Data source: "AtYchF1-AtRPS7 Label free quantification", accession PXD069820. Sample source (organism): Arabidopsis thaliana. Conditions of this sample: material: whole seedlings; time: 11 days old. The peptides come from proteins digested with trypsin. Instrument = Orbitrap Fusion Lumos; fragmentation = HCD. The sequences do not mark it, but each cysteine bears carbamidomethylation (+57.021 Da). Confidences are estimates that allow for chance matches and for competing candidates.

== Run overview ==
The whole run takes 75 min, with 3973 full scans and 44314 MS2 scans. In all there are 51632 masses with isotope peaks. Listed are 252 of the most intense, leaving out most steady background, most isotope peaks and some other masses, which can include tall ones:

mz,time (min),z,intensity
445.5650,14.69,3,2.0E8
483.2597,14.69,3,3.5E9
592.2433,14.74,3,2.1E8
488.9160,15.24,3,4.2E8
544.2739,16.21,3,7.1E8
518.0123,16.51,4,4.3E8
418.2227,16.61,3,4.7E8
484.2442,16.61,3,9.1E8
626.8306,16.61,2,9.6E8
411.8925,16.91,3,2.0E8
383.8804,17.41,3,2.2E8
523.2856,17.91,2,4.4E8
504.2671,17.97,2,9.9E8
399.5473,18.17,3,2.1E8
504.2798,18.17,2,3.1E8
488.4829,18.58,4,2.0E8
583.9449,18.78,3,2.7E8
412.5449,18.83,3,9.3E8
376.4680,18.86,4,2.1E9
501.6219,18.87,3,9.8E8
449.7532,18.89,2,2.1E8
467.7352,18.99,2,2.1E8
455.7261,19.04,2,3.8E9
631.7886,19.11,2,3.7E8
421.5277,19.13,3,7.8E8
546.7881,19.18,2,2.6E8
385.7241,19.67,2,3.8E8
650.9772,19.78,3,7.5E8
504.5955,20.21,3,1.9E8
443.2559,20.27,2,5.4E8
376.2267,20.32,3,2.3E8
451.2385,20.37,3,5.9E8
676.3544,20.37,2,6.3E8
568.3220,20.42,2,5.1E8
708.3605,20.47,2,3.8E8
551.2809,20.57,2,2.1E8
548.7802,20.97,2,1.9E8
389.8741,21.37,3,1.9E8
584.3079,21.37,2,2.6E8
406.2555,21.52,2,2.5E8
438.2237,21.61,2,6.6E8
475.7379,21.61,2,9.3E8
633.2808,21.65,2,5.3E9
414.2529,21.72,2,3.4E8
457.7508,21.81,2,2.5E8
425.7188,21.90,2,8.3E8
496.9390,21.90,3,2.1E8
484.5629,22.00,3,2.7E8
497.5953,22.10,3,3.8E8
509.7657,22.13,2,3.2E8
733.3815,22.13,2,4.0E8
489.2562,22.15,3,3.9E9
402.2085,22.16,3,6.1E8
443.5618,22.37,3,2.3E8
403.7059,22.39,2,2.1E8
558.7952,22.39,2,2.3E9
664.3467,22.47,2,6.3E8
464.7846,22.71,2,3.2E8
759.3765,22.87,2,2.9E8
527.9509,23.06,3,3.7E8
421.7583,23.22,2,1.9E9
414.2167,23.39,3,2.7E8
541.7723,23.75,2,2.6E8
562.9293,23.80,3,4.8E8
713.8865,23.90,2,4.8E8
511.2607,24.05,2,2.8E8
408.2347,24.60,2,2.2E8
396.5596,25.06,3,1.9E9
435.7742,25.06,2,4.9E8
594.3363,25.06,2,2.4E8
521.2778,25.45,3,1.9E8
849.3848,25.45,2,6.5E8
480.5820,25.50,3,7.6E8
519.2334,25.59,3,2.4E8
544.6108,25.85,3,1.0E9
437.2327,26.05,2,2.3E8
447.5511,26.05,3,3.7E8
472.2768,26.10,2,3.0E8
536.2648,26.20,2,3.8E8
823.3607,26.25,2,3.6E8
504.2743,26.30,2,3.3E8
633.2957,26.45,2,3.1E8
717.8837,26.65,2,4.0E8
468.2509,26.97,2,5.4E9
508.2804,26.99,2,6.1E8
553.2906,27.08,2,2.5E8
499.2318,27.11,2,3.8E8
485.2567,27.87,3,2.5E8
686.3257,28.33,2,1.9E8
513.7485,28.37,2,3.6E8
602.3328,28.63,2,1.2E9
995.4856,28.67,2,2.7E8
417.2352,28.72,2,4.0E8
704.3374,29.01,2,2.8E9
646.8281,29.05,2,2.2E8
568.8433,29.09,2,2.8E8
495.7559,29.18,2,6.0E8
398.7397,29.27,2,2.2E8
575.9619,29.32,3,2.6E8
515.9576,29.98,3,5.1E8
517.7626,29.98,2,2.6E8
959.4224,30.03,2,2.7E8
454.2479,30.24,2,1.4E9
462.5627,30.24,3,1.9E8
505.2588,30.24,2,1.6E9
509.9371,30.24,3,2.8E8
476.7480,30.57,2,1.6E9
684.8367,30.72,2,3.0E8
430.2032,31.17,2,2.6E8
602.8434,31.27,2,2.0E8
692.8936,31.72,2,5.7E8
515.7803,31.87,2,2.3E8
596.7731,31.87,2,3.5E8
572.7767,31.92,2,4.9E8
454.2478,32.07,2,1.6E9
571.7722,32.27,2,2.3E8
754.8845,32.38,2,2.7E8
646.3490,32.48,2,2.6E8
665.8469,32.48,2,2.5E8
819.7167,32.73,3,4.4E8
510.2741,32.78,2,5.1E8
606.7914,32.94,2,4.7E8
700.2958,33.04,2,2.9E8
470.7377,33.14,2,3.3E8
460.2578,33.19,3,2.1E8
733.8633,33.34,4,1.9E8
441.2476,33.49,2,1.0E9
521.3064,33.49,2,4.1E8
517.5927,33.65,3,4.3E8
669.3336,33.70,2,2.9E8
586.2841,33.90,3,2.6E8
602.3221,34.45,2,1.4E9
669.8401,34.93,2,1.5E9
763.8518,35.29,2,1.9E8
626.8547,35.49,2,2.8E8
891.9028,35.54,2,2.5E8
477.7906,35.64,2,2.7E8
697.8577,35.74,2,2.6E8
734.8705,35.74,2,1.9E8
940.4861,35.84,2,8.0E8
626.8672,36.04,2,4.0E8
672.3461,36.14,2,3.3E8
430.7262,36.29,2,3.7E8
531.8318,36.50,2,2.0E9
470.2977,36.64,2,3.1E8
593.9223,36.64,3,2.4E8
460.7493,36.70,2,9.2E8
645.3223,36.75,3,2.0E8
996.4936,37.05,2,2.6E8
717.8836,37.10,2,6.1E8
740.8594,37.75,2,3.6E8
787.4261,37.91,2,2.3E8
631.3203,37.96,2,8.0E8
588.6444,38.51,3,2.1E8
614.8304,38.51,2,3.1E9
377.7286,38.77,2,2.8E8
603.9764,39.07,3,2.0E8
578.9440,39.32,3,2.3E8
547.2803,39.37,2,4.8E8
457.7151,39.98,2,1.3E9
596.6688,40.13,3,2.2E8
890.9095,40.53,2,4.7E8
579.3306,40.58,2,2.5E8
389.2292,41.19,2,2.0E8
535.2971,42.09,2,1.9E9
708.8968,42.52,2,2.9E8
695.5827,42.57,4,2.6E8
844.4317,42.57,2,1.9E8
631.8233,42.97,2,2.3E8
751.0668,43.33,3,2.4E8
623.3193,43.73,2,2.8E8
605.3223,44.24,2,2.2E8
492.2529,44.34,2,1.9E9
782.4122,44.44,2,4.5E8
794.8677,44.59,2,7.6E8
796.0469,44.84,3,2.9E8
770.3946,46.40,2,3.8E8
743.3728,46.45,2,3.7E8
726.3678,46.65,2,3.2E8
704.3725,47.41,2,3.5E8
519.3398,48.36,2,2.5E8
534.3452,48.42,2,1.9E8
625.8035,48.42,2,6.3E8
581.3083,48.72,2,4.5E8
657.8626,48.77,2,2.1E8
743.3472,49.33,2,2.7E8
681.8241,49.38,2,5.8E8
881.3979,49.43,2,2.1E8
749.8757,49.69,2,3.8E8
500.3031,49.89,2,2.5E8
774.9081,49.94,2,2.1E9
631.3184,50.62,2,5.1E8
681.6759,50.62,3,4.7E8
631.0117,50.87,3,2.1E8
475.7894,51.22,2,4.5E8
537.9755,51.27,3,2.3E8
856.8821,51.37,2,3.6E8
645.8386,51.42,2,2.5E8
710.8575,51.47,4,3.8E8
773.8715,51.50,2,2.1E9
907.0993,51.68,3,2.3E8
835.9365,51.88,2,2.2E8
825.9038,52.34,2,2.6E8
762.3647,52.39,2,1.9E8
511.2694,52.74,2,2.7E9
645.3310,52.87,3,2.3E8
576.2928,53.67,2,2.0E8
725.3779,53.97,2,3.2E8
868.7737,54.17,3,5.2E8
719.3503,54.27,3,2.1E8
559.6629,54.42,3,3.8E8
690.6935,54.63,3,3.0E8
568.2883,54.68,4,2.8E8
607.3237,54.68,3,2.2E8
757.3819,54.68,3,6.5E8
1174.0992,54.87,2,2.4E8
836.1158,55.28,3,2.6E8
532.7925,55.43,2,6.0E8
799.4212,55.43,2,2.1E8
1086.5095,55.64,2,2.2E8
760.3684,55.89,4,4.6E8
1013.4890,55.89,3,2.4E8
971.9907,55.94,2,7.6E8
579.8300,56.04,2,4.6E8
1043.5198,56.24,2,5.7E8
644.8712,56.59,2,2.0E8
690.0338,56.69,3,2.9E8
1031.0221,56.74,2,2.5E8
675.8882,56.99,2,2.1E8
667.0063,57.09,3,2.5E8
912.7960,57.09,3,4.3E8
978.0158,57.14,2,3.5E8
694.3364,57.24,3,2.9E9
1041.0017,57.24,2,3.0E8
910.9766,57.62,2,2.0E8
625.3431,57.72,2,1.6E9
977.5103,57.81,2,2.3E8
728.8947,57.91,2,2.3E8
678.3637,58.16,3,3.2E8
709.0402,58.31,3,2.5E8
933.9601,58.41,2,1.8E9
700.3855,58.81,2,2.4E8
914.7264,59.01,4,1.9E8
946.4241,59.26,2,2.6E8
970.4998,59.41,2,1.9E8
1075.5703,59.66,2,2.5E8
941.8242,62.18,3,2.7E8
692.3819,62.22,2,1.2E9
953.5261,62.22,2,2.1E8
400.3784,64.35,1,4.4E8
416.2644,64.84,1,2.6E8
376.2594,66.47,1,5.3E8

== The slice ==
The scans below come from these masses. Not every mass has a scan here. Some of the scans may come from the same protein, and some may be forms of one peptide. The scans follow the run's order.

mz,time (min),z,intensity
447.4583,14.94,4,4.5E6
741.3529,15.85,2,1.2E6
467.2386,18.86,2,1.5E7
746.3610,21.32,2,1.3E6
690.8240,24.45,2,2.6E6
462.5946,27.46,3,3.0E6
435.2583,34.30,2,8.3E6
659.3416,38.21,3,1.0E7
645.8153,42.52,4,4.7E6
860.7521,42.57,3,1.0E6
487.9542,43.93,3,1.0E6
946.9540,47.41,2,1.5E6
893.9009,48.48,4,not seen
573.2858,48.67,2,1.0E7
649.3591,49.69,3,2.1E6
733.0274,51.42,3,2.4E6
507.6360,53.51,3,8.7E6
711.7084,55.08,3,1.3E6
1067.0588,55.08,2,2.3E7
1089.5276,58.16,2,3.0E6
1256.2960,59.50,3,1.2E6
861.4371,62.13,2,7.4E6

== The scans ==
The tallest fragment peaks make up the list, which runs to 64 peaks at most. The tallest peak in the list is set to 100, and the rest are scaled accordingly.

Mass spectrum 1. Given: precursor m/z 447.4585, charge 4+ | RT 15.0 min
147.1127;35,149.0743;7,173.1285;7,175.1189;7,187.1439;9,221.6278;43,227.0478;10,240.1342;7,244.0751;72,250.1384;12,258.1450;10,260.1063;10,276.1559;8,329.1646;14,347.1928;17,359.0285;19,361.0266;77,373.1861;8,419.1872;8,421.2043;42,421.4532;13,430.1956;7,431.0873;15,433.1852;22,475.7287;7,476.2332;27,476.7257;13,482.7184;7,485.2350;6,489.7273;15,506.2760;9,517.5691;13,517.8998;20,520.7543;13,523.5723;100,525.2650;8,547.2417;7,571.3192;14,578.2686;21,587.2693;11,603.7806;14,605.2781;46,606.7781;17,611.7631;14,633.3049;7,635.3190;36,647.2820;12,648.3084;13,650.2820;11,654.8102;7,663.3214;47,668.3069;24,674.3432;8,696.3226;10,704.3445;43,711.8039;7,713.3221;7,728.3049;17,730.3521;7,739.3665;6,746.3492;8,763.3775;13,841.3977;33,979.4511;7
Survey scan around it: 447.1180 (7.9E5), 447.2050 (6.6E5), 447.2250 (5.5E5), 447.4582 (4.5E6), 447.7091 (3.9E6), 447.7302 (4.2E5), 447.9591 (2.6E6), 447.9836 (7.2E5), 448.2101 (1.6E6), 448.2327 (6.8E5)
Annotation: -
Top candidate: unidentified

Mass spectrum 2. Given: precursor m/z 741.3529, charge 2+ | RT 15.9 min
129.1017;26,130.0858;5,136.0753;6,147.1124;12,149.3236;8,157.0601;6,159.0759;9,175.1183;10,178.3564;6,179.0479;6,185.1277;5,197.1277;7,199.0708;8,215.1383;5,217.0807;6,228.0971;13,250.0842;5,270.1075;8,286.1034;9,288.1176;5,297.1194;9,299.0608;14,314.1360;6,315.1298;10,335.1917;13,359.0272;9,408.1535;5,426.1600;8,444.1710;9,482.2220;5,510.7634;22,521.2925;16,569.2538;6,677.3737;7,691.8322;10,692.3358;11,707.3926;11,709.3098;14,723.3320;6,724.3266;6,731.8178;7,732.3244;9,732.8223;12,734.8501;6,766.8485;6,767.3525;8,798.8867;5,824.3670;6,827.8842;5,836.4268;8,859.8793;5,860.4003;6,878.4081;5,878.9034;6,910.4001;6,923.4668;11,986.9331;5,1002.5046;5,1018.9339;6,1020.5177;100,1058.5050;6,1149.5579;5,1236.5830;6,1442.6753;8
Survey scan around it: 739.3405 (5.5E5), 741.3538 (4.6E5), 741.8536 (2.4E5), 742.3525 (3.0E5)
Annotation: 129.1017 -> y1-H2O, 130.0858 -> y1-NH3, 147.1124 -> y1, 159.0759 -> b2, 199.0708 -> int SE-H2O, 217.0807 -> int SE, 228.0971 -> b3-H2O, 314.1360 -> int SEP, 315.1298 -> b4-H2O, 335.1917 -> y3, 444.1710 -> b5-H2O, 510.7634 -> y10²⁺, 521.2925 -> y5, 707.3926 -> y7, 836.4268 -> y8, 923.4668 -> y9, 1002.5046 -> y10-H2O, 1020.5177 -> y10, 1149.5579 -> y11, 1236.5830 -> y12
Top candidate: ASSSEPSESVSVSTK
Certainty: firm, 99%
From: GST N-terminal domain-containing protein (Q8LAP7)

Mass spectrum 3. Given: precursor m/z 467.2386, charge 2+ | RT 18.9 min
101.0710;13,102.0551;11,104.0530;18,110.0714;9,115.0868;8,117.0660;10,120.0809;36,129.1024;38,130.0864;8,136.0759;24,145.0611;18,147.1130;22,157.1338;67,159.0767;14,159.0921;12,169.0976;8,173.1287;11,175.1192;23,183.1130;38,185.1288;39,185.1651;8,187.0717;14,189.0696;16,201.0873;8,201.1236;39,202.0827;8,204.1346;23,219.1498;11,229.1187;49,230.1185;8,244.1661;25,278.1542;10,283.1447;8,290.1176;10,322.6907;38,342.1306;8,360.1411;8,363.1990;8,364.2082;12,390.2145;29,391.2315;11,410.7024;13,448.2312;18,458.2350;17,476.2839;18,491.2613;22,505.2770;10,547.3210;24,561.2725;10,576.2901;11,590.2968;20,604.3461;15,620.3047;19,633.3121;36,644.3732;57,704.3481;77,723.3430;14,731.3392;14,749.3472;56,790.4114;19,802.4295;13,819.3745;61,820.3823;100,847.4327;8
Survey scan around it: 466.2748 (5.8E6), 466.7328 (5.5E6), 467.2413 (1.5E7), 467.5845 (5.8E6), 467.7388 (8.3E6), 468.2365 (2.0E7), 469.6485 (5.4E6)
Annotation: 102.0551 -> E immonium, 129.1024 -> y1-H2O, 130.0864 -> y1-NH3, 147.1130 -> y1, 157.1338 -> a2, 159.0921 -> W immonium, 185.1288 -> b2, 204.1346 -> y2, 342.1306 -> int EET-H2O, 360.1411 -> int EET, 390.2145 -> y3, 458.2350 -> prec-H2O²⁺, 491.2613 -> y4, 620.3047 -> y5, 731.3392 -> y6-H2O, 749.3472 -> y6, 820.3823 -> y7
Top candidate: LAEETWGK
Certainty: firm, 99%
From: Calreticulin-1 (CRT1, O04151)
Likely interfering peptide: SGGEVNFPK (2+), giving 145.0611 -> b2, 202.0827 -> b3, 244.1661 -> y2, 391.2315 -> y3, 505.2770 -> y4, 604.3461 -> y5, 790.4114 -> y7, 847.4327 -> y8

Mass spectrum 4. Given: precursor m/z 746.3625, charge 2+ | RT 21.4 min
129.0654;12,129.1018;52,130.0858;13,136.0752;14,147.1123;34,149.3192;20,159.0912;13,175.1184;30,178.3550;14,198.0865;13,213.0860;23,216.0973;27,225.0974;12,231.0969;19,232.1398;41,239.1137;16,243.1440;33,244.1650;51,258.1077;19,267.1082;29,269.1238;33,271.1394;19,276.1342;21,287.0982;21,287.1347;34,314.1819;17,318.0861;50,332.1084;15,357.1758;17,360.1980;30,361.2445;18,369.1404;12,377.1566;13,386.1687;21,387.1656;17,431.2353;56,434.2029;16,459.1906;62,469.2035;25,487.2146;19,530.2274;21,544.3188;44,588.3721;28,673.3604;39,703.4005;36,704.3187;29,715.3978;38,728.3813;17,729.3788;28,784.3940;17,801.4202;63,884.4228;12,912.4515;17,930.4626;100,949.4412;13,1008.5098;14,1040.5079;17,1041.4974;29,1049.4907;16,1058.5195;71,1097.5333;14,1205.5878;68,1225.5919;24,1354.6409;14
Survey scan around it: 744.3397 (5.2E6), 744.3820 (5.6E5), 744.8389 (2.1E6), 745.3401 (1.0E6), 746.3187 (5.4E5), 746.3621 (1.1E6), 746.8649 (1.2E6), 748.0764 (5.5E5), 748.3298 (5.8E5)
Annotation: 175.1184 -> y1, 232.1398 -> y2, 269.1238 -> b3-H2O, 287.1347 -> b3, 360.1980 -> y3, 386.1687 -> int QEQ, 431.2353 -> y4, 434.2029 -> b4, 544.3188 -> y5, 673.3604 -> y6, 784.3940 -> y7-NH3, 801.4202 -> y7, 912.4515 -> y8-H2O, 930.4626 -> y8, 1040.5079 -> y9-H2O, 1041.4974 -> y9-NH3, 1058.5195 -> y9, 1205.5878 -> y10
Top candidate: ASQFQEQELAQGR
Certainty: firm, 99%
From: Transcription factor TCP22 (TCP22, Q9C7G4)

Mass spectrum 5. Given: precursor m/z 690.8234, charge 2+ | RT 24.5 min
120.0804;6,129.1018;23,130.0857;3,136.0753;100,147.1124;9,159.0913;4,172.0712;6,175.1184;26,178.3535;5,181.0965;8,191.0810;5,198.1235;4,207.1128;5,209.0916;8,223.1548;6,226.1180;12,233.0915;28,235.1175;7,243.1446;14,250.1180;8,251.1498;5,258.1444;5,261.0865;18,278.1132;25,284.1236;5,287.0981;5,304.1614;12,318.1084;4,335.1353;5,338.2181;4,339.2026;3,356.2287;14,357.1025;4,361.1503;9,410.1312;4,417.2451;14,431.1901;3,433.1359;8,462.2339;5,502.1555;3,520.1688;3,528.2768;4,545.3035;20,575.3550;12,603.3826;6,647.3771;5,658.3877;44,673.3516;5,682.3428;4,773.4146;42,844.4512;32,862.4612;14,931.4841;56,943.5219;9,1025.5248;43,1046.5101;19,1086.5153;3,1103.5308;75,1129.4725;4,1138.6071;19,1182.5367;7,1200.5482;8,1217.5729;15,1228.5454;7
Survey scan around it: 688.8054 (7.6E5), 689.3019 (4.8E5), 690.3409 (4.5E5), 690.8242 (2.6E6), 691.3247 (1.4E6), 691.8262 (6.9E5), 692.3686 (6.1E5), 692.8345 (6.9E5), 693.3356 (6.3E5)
Annotation: 136.0753 -> Y immonium, 172.0712 -> int NG, 175.1184 -> y1, 250.1180 -> a2, 261.0865 -> b2-NH3, 278.1132 -> b2, 287.0981 -> int NGD, 304.1614 -> y2, 318.1084 -> b3-NH3, 335.1353 -> b3, 417.2451 -> y3, 433.1359 -> b4-NH3, 520.1688 -> b5-NH3, 528.2768 -> y4-NH3, 545.3035 -> y4, 658.3877 -> y5, 773.4146 -> y6, 844.4512 -> y7, 931.4841 -> y8, 1046.5101 -> y9, 1103.5308 -> y10, 1200.5482 -> y11-NH3, 1217.5729 -> y11
Top candidate: YNGDSADLQLER
Certainty: firm, 99%
From: Tubulin beta-1 chain (TUBB1, P12411)

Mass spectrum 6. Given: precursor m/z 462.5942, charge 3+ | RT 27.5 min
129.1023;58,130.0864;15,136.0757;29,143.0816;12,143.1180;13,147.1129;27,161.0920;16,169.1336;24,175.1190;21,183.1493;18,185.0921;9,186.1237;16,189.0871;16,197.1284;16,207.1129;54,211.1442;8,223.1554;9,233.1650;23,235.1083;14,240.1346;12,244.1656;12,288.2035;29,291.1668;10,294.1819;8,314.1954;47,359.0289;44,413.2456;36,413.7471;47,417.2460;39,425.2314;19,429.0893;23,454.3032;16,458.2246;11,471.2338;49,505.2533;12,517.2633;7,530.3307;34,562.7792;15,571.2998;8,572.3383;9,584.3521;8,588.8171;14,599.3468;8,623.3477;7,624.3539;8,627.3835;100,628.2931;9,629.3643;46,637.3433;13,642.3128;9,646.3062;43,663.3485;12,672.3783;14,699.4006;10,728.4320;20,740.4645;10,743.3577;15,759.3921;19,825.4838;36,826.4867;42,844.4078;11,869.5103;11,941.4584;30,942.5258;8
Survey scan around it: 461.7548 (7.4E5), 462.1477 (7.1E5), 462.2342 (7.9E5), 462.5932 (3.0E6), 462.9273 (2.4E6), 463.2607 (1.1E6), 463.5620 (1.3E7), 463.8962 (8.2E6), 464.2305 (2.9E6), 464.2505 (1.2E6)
Annotation: 161.0920 -> a2, 175.1190 -> y1, 189.0871 -> b2, 288.2035 -> y2, 314.1954 -> y5²⁺, 417.2460 -> y3, 458.2246 -> int AEKE, 517.2633 -> b5, 530.3307 -> y4, 599.3468 -> y10²⁺, 627.3835 -> y5, 628.2931 -> b6-H2O, 646.3062 -> b6, 740.4645 -> y6, 759.3921 -> b7, 869.5103 -> y7
Top candidate: STAEKEIPIELR
Certainty: firm, 99%
From: 3-hydroxyacyl-[acyl-carrier-protein] dehydratase (At5g10160, Q9LX13)
Likely interfering peptide: SFNVPTTHWSGR (3+), giving 235.1083 -> b2, 505.2533 -> y4, 642.3128 -> y5, 743.3577 -> y6, 844.4078 -> y7, 941.4584 -> y8

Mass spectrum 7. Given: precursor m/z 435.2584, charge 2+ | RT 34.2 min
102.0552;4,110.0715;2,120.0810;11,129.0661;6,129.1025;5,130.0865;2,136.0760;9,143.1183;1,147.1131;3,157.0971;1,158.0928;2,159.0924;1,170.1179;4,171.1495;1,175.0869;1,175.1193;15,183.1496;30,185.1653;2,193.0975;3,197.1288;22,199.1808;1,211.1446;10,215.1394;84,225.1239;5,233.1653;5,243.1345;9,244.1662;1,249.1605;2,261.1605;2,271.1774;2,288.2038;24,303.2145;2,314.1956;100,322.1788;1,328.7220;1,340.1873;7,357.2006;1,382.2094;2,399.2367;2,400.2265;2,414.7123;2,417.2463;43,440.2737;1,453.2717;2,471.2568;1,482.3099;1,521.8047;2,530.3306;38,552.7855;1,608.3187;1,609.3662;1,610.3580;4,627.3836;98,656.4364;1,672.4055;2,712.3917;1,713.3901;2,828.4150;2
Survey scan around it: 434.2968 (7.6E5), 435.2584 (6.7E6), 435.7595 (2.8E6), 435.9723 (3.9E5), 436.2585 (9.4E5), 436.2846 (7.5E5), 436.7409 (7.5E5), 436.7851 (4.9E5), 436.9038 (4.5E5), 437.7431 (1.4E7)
Compared with scan 6, this peptide measures about 516.26 Da lighter. The peaks in common include scan 6's y1, y2, y3, y4, y5 and y5²⁺. Moved by the same mass: scan 6's b7 to 243.1345 (b2 here).
Annotation: 102.0552 -> a1, 158.0928 -> y1-NH3, 175.1193 -> y1, 183.1496 -> int IP-CO, 211.1446 -> int IP, 215.1394 -> a2, 225.1239 -> b2-H2O, 243.1345 -> b2, 271.1774 -> y2-NH3, 288.2038 -> y2, 314.1956 -> y5²⁺, 322.1788 -> b3-H2O, 340.1873 -> b3, 399.2367 -> y3-H2O, 417.2463 -> y3, 453.2717 -> b4, 530.3306 -> y4, 610.3580 -> y5-NH3, 627.3836 -> y5
Top candidate: EIPIELR
Certainty: firm, 98%
From: 3-hydroxyacyl-[acyl-carrier-protein] dehydratase (At5g10160, Q9LX13)

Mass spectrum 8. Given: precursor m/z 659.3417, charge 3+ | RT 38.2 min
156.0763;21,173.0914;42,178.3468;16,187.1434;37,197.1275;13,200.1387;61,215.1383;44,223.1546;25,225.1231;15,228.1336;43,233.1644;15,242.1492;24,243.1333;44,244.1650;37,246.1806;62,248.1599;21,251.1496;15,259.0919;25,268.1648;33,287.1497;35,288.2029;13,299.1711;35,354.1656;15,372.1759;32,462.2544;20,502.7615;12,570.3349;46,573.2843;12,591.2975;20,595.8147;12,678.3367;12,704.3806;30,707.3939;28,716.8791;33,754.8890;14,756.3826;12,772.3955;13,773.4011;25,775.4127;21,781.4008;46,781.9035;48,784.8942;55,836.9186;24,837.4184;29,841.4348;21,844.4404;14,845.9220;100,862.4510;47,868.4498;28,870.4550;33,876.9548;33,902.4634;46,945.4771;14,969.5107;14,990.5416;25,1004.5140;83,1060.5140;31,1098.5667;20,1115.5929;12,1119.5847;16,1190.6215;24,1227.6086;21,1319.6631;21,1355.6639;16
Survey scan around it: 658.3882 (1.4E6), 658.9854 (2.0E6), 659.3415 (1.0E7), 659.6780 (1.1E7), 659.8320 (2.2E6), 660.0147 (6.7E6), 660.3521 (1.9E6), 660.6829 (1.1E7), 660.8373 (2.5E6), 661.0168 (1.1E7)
Annotation: 173.0914 -> b2, 246.1806 -> y2, 268.1648 -> b3-H2O, 287.1497 -> y5-H2O²⁺, 354.1656 -> int IEE-H2O, 372.1759 -> int IEE, 462.2544 -> y4, 573.2843 -> y5-H2O, 591.2975 -> y5, 595.8147 -> y11²⁺, 704.3806 -> y6, 716.8791 -> y13²⁺, 772.3955 -> y14-H2O²⁺, 775.4127 -> y7, 781.4008 -> y14²⁺, 781.9035 -> y14²⁺ M+1, 836.9186 -> y15-H2O²⁺, 837.4184 -> y15-H2O²⁺ M+1, 844.4404 -> y8-H2O, 845.9220 -> y15²⁺, 862.4510 -> y8, 902.4634 -> y16²⁺, 990.5416 -> y9, 1119.5847 -> y10, 1190.6215 -> y11, 1319.6631 -> y12
Top candidate: ATIEEIEAEKSAIETDVK
Certainty: firm, 99%
From: Ribosome-recycling factor, chloroplastic (RRF, Q9M1X0)

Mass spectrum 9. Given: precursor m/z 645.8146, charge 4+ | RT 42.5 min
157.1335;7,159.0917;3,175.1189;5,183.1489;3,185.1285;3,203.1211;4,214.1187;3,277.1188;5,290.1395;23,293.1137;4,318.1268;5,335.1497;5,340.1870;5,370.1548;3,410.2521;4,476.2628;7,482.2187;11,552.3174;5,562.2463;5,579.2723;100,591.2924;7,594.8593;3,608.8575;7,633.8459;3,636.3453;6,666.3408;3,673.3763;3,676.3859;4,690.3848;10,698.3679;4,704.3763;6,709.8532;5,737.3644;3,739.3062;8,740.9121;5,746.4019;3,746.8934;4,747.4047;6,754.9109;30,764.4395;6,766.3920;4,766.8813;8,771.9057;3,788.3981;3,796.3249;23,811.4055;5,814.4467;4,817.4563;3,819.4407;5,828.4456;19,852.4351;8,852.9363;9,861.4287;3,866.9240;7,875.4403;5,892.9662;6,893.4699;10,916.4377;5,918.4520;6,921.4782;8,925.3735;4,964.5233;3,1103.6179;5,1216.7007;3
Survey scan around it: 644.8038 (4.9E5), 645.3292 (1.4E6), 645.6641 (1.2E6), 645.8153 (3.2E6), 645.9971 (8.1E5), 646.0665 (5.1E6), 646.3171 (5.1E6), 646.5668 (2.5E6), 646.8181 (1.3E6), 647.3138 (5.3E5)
Annotation: 175.1189 -> y1, 277.1188 -> int EF, 290.1395 -> y4²⁺, 293.1137 -> int YE, 318.1268 -> y2-NH3, 335.1497 -> y2, 340.1870 -> int PIE, 370.1548 -> y5²⁺, 410.2521 -> b4, 482.2187 -> y3, 552.3174 -> b10²⁺, 562.2463 -> y4-NH3, 579.2723 -> y4, 608.8575 -> b11²⁺, 636.3453 -> b6, 690.3848 -> b12²⁺, 739.3062 -> y5, 746.4019 -> b13-NH3²⁺, 754.9109 -> b13²⁺, 764.4395 -> b7, 796.3249 -> y6, 819.4407 -> b14-H2O²⁺, 828.4456 -> b14²⁺, 892.9662 -> b15²⁺, 893.4699 -> b15²⁺ M+1, 921.4782 -> b16²⁺, 925.3735 -> y7, 1103.6179 -> b10, 1216.7007 -> b11
Top candidate: VGPRPEKPIEIYEFEGCPFCR
Certainty: firm, 99%
From: GST N-terminal domain-containing protein (Q8LAP7)
Likely interfering peptide: AIQENGNDKFLIDGFPR (3+), giving 185.1285 -> b2, 476.2628 -> y4, 591.2924 -> y5, 704.3763 -> y6, 817.4563 -> y7, 964.5233 -> y8

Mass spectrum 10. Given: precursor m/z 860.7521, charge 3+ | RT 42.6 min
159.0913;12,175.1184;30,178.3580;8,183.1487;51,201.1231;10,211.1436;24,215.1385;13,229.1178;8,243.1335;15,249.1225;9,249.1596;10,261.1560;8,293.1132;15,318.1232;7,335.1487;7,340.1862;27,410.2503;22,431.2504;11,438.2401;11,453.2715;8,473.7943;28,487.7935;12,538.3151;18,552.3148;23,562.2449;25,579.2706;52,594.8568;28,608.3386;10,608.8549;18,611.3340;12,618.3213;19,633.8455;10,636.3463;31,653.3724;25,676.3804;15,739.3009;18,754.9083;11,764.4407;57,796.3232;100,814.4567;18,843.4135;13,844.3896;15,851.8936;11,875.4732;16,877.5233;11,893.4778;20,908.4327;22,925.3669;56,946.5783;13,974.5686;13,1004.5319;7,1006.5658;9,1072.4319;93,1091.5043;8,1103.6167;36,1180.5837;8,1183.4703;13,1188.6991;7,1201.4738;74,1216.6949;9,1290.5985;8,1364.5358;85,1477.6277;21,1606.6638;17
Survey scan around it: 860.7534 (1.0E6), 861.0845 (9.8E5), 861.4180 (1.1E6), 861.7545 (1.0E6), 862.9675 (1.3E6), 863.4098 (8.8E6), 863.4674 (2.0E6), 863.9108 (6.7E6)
Same neutral mass as scan 9, in a different charge state and at about the same time. Recurring here: scan 9's b11²⁺, b13²⁺, y1, y2, y4, y5, y6 and y7.
Annotation: 175.1184 -> y1, 183.1487 -> int PI-CO, 211.1436 -> int PI, 215.1385 -> int IE-CO, 243.1335 -> int IE, 293.1132 -> int YE, 318.1232 -> y2-NH3, 335.1487 -> y2, 340.1862 -> int PIE, 410.2503 -> b4, 431.2504 -> b8²⁺, 453.2715 -> int PIEI, 487.7935 -> b9²⁺, 552.3148 -> b10²⁺, 562.2449 -> y4-NH3, 579.2706 -> y4, 608.8549 -> b11²⁺, 636.3463 -> b6, 739.3009 -> y5, 754.9083 -> b13²⁺, 764.4407 -> b7, 796.3232 -> y6, 925.3669 -> y7, 946.5783 -> a9, 974.5686 -> b9, 1072.4319 -> y8, 1103.6167 -> b10, 1183.4703 -> y9-H2O, 1201.4738 -> y9, 1216.6949 -> b11, 1364.5358 -> y10, 1477.6277 -> y11, 1606.6638 -> y12
Top candidate: VGPRPEKPIEIYEFEGCPFCR
Certainty: firm, 99%
From: GST N-terminal domain-containing protein (Q8LAP7)

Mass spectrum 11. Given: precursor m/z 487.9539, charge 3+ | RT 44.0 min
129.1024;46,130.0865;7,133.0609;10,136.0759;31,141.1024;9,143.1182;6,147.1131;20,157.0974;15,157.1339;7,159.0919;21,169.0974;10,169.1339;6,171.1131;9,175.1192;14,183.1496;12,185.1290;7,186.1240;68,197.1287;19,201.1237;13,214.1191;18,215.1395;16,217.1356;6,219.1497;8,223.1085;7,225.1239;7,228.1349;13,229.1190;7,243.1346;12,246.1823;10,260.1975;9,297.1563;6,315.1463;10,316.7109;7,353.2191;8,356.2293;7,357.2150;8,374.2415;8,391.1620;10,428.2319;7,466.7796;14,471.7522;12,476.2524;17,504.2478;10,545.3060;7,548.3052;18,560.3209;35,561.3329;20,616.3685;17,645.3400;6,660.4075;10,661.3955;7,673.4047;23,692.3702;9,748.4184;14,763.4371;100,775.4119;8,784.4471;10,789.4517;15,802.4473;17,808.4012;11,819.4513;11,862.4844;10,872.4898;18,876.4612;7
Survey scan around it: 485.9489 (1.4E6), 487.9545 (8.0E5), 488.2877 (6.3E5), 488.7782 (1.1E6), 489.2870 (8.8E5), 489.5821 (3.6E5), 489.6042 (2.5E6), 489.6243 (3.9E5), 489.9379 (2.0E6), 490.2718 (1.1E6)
Annotation: 129.1024 -> y1-H2O, 130.0865 -> y1-NH3, 136.0759 -> Y immonium, 147.1131 -> y1, 159.0919 -> W immonium, 246.1823 -> y2, 356.2293 -> y3-H2O, 357.2150 -> y3-NH3, 374.2415 -> y3, 428.2319 -> int LWQ, 560.3209 -> y4, 660.4075 -> b6, 673.4047 -> y5, 789.4517 -> b7, 802.4473 -> y6
Top candidate: LKYVGVELWQVK
Certainty: firm, 99%
From: Calreticulin-1 (CRT1, O04151)

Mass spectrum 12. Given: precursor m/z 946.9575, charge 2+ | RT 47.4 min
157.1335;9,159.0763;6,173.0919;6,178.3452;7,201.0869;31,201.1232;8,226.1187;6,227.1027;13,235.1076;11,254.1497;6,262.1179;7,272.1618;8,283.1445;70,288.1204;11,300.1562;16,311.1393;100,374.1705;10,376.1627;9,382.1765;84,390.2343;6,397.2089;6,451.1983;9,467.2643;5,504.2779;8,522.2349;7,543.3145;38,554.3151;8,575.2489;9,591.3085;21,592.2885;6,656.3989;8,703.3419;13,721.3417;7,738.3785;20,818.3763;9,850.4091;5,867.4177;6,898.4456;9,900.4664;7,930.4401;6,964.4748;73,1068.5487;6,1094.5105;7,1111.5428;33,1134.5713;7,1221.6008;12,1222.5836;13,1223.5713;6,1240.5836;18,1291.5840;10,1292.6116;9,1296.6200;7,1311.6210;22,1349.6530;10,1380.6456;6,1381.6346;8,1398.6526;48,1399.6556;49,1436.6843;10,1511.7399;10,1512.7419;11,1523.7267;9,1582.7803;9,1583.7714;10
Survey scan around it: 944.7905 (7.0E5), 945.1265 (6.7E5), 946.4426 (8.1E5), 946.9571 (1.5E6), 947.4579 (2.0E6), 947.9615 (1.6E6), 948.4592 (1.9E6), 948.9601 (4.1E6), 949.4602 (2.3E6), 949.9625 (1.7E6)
Annotation: 159.0763 -> int SA, 173.0919 -> int AE-CO, 201.0869 -> int AE, 201.1232 -> int IS, 227.1027 -> int PE, 235.1076 -> int YA, 254.1497 -> int AIS-H2O, 272.1618 -> int AIS, 283.1445 -> a2, 288.1204 -> int SAE, 311.1393 -> b2, 374.1705 -> int EFP, 382.1765 -> b3, 390.2343 -> y3, 504.2779 -> y4, 575.2489 -> int PEFSN, 591.3085 -> y5, 703.3419 -> int PEFSNK, 738.3785 -> y6, 867.4177 -> y7, 964.4748 -> y8, 1094.5105 -> y9-NH3, 1111.5428 -> y9, 1222.5836 -> y10-H2O, 1240.5836 -> y10, 1311.6210 -> y11, 1380.6456 -> y12-H2O, 1381.6346 -> y12-NH3, 1398.6526 -> y12, 1399.6556 -> y12 M+1, 1511.7399 -> y13, 1512.7419 -> y13 M+1, 1582.7803 -> y14, 1583.7714 -> y14 M+1
Top candidate: FYAISAEFPEFSNKDK
Certainty: firm, 99%
From: Calreticulin-1 (CRT1, O04151) (or a close relative)

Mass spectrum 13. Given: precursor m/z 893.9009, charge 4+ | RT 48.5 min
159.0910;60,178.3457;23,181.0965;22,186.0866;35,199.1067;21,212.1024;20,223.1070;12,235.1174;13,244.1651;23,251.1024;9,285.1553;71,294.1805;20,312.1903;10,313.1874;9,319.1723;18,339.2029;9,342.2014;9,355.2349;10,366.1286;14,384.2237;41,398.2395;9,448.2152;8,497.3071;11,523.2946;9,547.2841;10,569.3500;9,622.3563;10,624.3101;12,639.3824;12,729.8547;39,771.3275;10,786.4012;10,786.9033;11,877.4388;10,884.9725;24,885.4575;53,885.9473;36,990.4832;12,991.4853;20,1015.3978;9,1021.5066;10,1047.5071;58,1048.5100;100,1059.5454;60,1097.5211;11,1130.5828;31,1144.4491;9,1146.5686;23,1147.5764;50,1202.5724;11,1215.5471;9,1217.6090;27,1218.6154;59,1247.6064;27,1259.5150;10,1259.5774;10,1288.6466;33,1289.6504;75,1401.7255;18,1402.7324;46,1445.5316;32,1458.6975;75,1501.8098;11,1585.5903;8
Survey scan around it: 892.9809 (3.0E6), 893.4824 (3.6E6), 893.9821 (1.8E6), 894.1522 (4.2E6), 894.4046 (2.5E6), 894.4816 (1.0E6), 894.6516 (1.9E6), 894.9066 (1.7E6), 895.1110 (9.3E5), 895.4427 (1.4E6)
Annotation: 159.0910 -> W immonium, 244.1651 -> y2, 294.1805 -> int PTI-H2O, 312.1903 -> int PTI, 355.2349 -> y3-NH3, 624.3101 -> y10²⁺, 729.8547 -> y12²⁺, 771.3275 -> b6, 786.4012 -> y13²⁺, 786.9033 -> y13²⁺ M+1, 885.4575 -> y15²⁺, 1015.3978 -> b8, 1021.5066 -> y8, 1144.4491 -> b9, 1247.6064 -> y10, 1445.5316 -> b12, 1458.6975 -> y12
Top candidate: KPEDWDDEEDGEWTAPTIPNPEYNGEWKPK
Certainty: good, 90%
From: Calreticulin-1 (CRT1, O04151)
Likely interfering peptide: ANVVIAAVGNSLEVEGSR (2+), giving 186.0866 -> b2, 285.1553 -> b3, 319.1723 -> y3, 384.2237 -> b4, 448.2152 -> y4, 497.3071 -> b5, 547.2841 -> y5, 639.3824 -> b7, 990.4832 -> y9, 1047.5071 -> y10, 1146.5686 -> y11, 1217.6090 -> y12, 1288.6466 -> y13, 1401.7255 -> y14

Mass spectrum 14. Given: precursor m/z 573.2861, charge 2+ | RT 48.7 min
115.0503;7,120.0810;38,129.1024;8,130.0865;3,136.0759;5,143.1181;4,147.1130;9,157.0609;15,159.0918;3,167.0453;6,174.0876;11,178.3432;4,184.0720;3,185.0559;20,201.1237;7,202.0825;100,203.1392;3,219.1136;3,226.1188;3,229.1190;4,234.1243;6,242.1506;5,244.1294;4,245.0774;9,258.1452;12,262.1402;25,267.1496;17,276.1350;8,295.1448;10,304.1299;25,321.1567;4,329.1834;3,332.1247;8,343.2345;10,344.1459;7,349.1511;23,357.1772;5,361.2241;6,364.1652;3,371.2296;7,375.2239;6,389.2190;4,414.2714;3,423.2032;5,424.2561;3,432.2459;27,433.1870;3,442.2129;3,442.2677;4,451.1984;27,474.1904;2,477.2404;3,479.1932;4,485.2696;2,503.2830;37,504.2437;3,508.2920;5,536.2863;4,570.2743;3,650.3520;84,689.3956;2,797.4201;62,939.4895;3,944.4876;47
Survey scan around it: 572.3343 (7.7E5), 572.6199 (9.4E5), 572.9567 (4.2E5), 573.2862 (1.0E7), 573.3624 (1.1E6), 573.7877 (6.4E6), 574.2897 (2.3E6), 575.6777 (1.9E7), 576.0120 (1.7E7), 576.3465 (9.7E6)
Annotation: 120.0810 -> F immonium, 129.1024 -> y1-H2O, 130.0865 -> y1-NH3, 147.1130 -> y1, 174.0876 -> a2, 184.0720 -> b2-H2O, 185.0559 -> b2-NH3, 201.1237 -> int ID-CO, 202.0825 -> b2, 219.1136 -> int FA, 229.1190 -> int ID, 242.1506 -> int AGI, 244.1294 -> y2-H2O, 262.1402 -> y2, 267.1496 -> int FF-CO, 276.1350 -> int FAG, 295.1448 -> int FF, 321.1567 -> a3, 332.1247 -> b3-NH3, 349.1511 -> b3, 357.1772 -> int AGID, 375.2239 -> y3, 389.2190 -> int FAGI, 423.2032 -> int FFAG, 432.2459 -> y4, 442.2129 -> int FFF, 479.1932 -> b4-NH3, 485.2696 -> y5-H2O, 503.2830 -> y5, 650.3520 -> y6, 797.4201 -> y7, 944.4876 -> y8
Top candidate: SNFFFAGIDK
Certainty: firm, 99%
From: 3-hydroxyacyl-[acyl-carrier-protein] dehydratase (At5g10160, Q9LX13)

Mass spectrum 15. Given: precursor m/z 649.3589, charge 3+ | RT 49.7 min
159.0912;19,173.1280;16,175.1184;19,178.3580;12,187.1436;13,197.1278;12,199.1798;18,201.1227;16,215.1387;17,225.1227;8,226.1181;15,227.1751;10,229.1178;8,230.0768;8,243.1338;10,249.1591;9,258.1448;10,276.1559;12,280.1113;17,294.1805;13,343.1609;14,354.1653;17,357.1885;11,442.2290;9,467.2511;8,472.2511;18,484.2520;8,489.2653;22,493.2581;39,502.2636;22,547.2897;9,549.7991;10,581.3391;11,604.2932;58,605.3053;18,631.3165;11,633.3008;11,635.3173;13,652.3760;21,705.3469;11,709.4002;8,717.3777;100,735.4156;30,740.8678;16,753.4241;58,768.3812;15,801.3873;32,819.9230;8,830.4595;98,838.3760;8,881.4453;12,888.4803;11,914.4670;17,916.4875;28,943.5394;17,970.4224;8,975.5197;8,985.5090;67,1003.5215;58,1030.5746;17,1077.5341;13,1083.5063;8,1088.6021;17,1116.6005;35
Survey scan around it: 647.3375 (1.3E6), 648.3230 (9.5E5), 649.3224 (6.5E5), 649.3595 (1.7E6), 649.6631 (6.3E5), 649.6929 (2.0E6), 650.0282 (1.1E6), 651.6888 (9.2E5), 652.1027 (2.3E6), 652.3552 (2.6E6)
Annotation: 173.1280 -> int SI-CO, 199.1798 -> int IL-CO, 201.1227 -> int SI, 227.1751 -> int IL, 229.1178 -> int ID, 230.0768 -> int DN, 258.1448 -> y2-H2O, 276.1559 -> y2, 343.1609 -> int IDN, 442.2290 -> int IDNV, 489.2653 -> y4, 493.2581 -> b9-H2O²⁺, 502.2636 -> b9²⁺, 549.7991 -> b10-H2O²⁺, 581.3391 -> b5, 604.2932 -> y5, 652.3760 -> b6, 717.3777 -> y6, 735.4156 -> b7-H2O, 753.4241 -> b7, 830.4595 -> y7, 916.4875 -> b8, 943.5394 -> y8, 975.5197 -> a9, 985.5090 -> b9-H2O, 1003.5215 -> b9, 1030.5746 -> y9, 1088.6021 -> a10, 1116.6005 -> b10
Top candidate: VLRPDATYSILIDNVEK
Certainty: firm, 99%
From: Calreticulin-1 (CRT1, O04151)

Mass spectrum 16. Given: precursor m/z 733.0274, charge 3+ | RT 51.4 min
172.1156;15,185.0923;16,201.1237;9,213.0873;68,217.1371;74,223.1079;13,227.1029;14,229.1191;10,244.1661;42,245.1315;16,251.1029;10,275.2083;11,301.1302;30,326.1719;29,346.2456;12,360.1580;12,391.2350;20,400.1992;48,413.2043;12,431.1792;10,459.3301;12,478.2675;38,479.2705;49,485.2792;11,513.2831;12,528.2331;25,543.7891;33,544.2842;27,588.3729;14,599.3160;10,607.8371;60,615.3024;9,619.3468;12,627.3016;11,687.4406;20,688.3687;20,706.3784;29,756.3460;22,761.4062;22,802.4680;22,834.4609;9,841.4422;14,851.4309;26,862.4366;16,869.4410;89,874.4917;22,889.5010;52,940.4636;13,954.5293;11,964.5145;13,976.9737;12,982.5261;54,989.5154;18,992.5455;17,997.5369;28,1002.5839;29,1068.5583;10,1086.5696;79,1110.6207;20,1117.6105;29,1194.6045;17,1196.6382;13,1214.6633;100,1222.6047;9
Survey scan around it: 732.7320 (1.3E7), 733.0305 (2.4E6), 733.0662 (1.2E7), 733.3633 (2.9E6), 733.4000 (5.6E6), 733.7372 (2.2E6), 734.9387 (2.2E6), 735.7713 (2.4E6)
Annotation: 217.1371 -> a2, 244.1661 -> y2, 245.1315 -> b2, 360.1580 -> b3, 391.2350 -> y3, 862.4366 -> y14²⁺, 976.9737 -> y16²⁺, 992.5455 -> y8, 1222.6047 -> y10
Top candidate: MIDNPEFKDDPELYVFPK
Certainty: fair, 75%
Also possible: something else (speculative, 25%)
From: Calreticulin-1 (CRT1, O04151), if the peptide is right

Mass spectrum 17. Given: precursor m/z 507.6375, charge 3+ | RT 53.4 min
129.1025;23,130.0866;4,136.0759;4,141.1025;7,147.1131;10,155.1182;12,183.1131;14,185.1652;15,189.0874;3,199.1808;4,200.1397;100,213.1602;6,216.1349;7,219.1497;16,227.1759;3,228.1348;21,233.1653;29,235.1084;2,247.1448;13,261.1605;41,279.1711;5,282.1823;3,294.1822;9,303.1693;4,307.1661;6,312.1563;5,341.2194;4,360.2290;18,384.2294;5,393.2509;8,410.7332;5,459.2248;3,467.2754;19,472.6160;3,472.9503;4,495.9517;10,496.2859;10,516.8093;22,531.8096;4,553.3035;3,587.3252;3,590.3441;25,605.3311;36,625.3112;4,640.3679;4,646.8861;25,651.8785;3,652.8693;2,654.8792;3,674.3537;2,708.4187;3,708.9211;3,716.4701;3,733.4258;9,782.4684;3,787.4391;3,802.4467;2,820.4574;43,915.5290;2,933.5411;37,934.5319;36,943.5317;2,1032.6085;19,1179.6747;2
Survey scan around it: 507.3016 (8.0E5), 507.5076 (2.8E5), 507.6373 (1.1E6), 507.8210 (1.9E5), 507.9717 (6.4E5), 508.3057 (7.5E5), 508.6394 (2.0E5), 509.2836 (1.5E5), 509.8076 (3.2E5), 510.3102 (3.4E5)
Annotation: 136.0759 -> Y immonium, 185.1652 -> a2, 213.1602 -> b2, 360.2290 -> b3, 531.8096 -> y8²⁺, 625.3112 -> y4, 654.8792 -> y10²⁺
Top candidate: VLFVKPLVYWTR
Certainty: fair, 70%
Also possible: something else (speculative, 30%)
From: Protein Iojap, chloroplastic (IJ, Q9LDY9), if the peptide is right

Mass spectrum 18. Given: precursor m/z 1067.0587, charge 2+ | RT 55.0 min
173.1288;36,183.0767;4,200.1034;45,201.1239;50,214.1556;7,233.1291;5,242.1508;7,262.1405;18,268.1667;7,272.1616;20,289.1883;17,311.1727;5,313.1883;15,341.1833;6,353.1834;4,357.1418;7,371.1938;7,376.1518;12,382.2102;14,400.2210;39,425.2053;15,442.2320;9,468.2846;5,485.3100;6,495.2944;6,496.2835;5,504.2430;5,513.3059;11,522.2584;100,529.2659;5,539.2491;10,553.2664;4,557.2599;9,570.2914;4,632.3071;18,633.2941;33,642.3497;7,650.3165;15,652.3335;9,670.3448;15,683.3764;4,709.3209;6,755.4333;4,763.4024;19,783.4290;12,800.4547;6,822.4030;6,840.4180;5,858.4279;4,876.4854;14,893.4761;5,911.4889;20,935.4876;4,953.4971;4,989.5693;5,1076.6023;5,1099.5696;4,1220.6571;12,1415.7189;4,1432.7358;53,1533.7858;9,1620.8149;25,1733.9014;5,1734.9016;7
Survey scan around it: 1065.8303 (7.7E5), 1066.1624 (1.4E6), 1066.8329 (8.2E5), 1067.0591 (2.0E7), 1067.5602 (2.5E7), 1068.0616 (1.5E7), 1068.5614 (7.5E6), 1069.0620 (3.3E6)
Annotation: 173.1288 -> a2, 200.1034 -> int AQ, 201.1239 -> b2, 214.1556 -> int QI-CO, 242.1508 -> int QI, 262.1405 -> y2, 272.1616 -> b3, 313.1883 -> int IAQ, 357.1418 -> int PDGS, 376.1518 -> int PYD, 382.2102 -> b4-H2O, 400.2210 -> b4, 425.2053 -> y3, 485.3100 -> a5, 495.2944 -> b5-H2O, 496.2835 -> b5-NH3, 504.2430 -> y4-H2O, 513.3059 -> b5, 522.2584 -> y4, 557.2599 -> int PDGSSL, 632.3071 -> y5-H2O, 633.2941 -> y5-NH3, 650.3165 -> y5, 683.3764 -> b7-H2O, 763.4024 -> y6, 876.4854 -> y7, 989.5693 -> y8, 1076.6023 -> y9, 1220.6571 -> y11, 1415.7189 -> y13-NH3, 1432.7358 -> y13, 1533.7858 -> y14, 1620.8149 -> y15, 1733.9014 -> y16, 1734.9016 -> y16 M+1
Top candidate: SIAQISTPDGSSLLLQPYDK
Certainty: firm, 99%
From: Ribosome-recycling factor, chloroplastic (RRF, Q9M1X0)

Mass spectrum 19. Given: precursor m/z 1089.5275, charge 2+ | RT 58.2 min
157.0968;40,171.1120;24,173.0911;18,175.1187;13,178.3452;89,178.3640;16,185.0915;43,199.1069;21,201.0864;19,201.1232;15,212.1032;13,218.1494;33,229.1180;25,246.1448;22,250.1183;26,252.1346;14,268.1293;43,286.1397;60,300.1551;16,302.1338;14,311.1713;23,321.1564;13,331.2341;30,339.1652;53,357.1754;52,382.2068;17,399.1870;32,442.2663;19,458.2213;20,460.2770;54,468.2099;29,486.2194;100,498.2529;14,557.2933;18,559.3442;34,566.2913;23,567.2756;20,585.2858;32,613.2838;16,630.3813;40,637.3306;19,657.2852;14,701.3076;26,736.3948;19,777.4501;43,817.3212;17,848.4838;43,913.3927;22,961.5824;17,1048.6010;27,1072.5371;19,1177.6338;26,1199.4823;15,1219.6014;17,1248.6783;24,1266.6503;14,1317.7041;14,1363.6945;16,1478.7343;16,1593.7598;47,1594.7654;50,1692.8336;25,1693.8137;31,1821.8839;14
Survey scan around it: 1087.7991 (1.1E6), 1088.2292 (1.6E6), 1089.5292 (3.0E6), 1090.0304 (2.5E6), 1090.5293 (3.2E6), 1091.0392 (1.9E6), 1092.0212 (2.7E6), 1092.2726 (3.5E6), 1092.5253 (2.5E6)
Annotation: 157.0968 -> a2, 171.1120 -> int AV, 173.0911 -> int TA, 185.0915 -> b2, 199.1069 -> int PT, 201.0864 -> int AE, 201.1232 -> y2-NH3, 218.1494 -> y2, 229.1180 -> int EV, 268.1293 -> b3-H2O, 286.1397 -> b3, 300.1551 -> int AEV, 302.1338 -> int TAE, 331.2341 -> y3, 339.1652 -> b4-H2O, 357.1754 -> b4, 399.1870 -> int PTAE, 442.2663 -> y4-H2O, 458.2213 -> a5, 460.2770 -> y4, 468.2099 -> b5-H2O, 486.2194 -> b5, 498.2529 -> int PTAEV, 557.2933 -> a6, 559.3442 -> y5, 567.2756 -> b6-H2O, 585.2858 -> b6, 613.2838 -> int PTAEVD, 630.3813 -> y6, 777.4501 -> y7, 848.4838 -> y8, 1048.6010 -> y10, 1177.6338 -> y11, 1199.4823 -> b12-H2O, 1248.6783 -> y12, 1363.6945 -> y13, 1478.7343 -> y14, 1593.7598 -> y15, 1594.7654 -> y15 M+1, 1692.8336 -> y16, 1821.8839 -> y17
Top candidate: SPTAEVDDDAESLAFAVELAK
Certainty: firm, 99%
From: Protein Iojap, chloroplastic (IJ, Q9LDY9)

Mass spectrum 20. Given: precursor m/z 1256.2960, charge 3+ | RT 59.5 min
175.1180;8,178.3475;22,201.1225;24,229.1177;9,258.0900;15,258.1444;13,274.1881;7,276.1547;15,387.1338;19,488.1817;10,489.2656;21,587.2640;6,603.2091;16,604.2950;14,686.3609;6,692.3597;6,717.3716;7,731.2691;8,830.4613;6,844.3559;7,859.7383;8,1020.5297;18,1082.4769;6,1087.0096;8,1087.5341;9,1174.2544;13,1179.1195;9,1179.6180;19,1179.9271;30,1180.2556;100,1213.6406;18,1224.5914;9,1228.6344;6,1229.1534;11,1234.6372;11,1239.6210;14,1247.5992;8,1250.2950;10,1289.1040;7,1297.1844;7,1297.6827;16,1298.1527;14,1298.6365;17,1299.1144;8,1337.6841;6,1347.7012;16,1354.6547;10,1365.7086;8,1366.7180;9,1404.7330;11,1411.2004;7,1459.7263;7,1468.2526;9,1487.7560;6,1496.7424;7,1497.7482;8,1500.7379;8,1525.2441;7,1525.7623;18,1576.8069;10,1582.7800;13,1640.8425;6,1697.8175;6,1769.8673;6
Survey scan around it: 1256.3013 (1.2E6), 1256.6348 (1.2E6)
Annotation: 201.1225 -> a2, 229.1177 -> b2, 258.1444 -> y2-H2O, 276.1547 -> y2, 387.1338 -> int PCE, 488.1817 -> int PCET, 489.2656 -> y4, 587.2640 -> y5-NH3, 603.2091 -> int PCETD, 604.2950 -> y5, 717.3716 -> y6, 731.2691 -> int PCETDQ, 830.4613 -> y7, 1179.1195 -> y20²⁺, 1179.6180 -> y20²⁺ M+1, 1179.9271 -> y30³⁺, 1180.2556 -> y30³⁺ M+1, 1228.6344 -> y21²⁺, 1250.2950 -> prec-NH3³⁺, 1297.1844 -> y22²⁺, 1297.6827 -> y22²⁺ M+1, 1347.7012 -> y23²⁺, 1365.7086 -> y12, 1366.7180 -> y12 M+1, 1459.7263 -> b25-H2O²⁺, 1468.2526 -> y25²⁺, 1525.2441 -> b26²⁺, 1640.8425 -> y28²⁺
Top candidate: EVPCETDQLTHVYTFVLRPDATYSILIDNVEK as its M+1 isotope
Certainty: fair, 80%
Also possible: EVPCETDQ(+0.98)LTHVYTFVLRPDATYSILIDNVEK (speculative, 10%)
The extra dalton could be deamidation or an isotope peak.
From: Calreticulin-1 (CRT1, O04151)

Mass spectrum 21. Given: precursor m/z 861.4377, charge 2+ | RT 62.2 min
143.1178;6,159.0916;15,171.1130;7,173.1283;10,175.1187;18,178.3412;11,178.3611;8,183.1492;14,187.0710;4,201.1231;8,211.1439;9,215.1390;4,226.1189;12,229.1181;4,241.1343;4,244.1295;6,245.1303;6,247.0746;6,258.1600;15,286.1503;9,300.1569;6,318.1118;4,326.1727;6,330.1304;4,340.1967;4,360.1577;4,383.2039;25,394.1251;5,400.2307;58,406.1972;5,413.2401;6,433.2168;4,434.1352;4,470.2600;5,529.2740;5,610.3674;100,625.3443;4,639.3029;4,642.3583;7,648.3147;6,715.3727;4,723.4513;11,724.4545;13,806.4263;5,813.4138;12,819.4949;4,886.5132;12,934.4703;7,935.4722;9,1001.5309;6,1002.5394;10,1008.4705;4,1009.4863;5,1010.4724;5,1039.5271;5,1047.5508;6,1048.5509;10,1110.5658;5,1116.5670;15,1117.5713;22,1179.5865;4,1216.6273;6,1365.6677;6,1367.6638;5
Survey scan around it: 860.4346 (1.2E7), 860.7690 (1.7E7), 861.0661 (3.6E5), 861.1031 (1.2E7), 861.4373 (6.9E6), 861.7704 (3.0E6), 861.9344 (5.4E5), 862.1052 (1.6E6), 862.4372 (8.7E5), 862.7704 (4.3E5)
Annotation: -
Top candidate: not identified
Several fragments fit a peptide of similar m/z: WVDKIYELMDAVDDYIPIPQR (3+), giving 175.1187 -> y1, 400.2307 -> y3, 529.2740 -> b4, 610.3674 -> y5, 642.3583 -> b5, 723.4513 -> y6, 886.5132 -> y7, 934.4703 -> b7, 1047.5508 -> b8, 1116.5670 -> y9

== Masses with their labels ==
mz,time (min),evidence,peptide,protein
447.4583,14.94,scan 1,not assigned,-
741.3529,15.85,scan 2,ASSSEPSESVSVSTK,GST N-terminal domain-containing protein (Q8LAP7)
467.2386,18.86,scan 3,LAEETWGK,CRT1
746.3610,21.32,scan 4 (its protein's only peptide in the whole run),ASQFQEQELAQGR,TCP22 (rests on one peptide)
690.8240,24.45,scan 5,YNGDSADLQLER,TUBB1
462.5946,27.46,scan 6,STAEKEIPIELR,3-hydroxyacyl-[acyl-carrier-protein] dehydratase (Q9LX13)
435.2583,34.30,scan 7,EIPIELR,3-hydroxyacyl-[acyl-carrier-protein] dehydratase (Q9LX13)
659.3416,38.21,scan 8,ATIEEIEAEKSAIETDVK,RRF
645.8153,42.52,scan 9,VGPRPEKPIEIYEFEGCPFCR,GST N-terminal domain-containing protein (Q8LAP7)
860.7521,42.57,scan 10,VGPRPEKPIEIYEFEGCPFCR,GST N-terminal domain-containing protein (Q8LAP7)
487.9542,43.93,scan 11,LKYVGVELWQVK,CRT1
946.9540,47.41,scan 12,FYAISAEFPEFSNKDK,CRT1 (or a close relative)
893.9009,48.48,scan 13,KPEDWDDEEDGEWTAPTIPNPEYNGEWKPK,CRT1
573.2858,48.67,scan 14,SNFFFAGIDK,3-hydroxyacyl-[acyl-carrier-protein] dehydratase (Q9LX13)
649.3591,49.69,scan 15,VLRPDATYSILIDNVEK,CRT1
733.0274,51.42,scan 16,MIDNPEFKDDPELYVFPK (uncertain),"CRT1, if the peptide is right"
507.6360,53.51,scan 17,VLFVKPLVYWTR (uncertain),"IJ, if the peptide is right"
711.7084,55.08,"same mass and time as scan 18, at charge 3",SIAQISTPDGSSLLLQPYDK,RRF
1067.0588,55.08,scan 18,SIAQISTPDGSSLLLQPYDK,RRF
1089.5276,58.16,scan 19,SPTAEVDDDAESLAFAVELAK,IJ
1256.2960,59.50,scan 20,EVPCETDQLTHVYTFVLRPDATYSILIDNVEK as its M+1 isotope (uncertain),CRT1
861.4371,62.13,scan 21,not assigned,-

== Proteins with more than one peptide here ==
- Scans 2, 9 and 10: 2 peptides of GST N-terminal domain-containing protein (Q8LAP7). These scans cover residues 36-50 and 135-155 of its 339 residues.
- Scans 3, 11, 12, 13, 15 and 20: 6 peptides of Calreticulin-1 (CRT1, O04151). These scans cover residues 77-92, 163-194, 253-282, 315-326 and 346-353 of its 425 residues. 1 of the peptides could also come from a close relative. Scan 16 may belong here too.
- Scans 6, 7 and 14: 3 peptides of 3-hydroxyacyl-[acyl-carrier-protein] dehydratase (At5g10160, Q9LX13). These scans cover residues 56-67 and 155-164 of its 219 residues.
- Scans 8 and 18: 2 peptides of Ribosome-recycling factor, chloroplastic (RRF, Q9M1X0). These scans cover residues 83-100 and 143-162 of its 275 residues.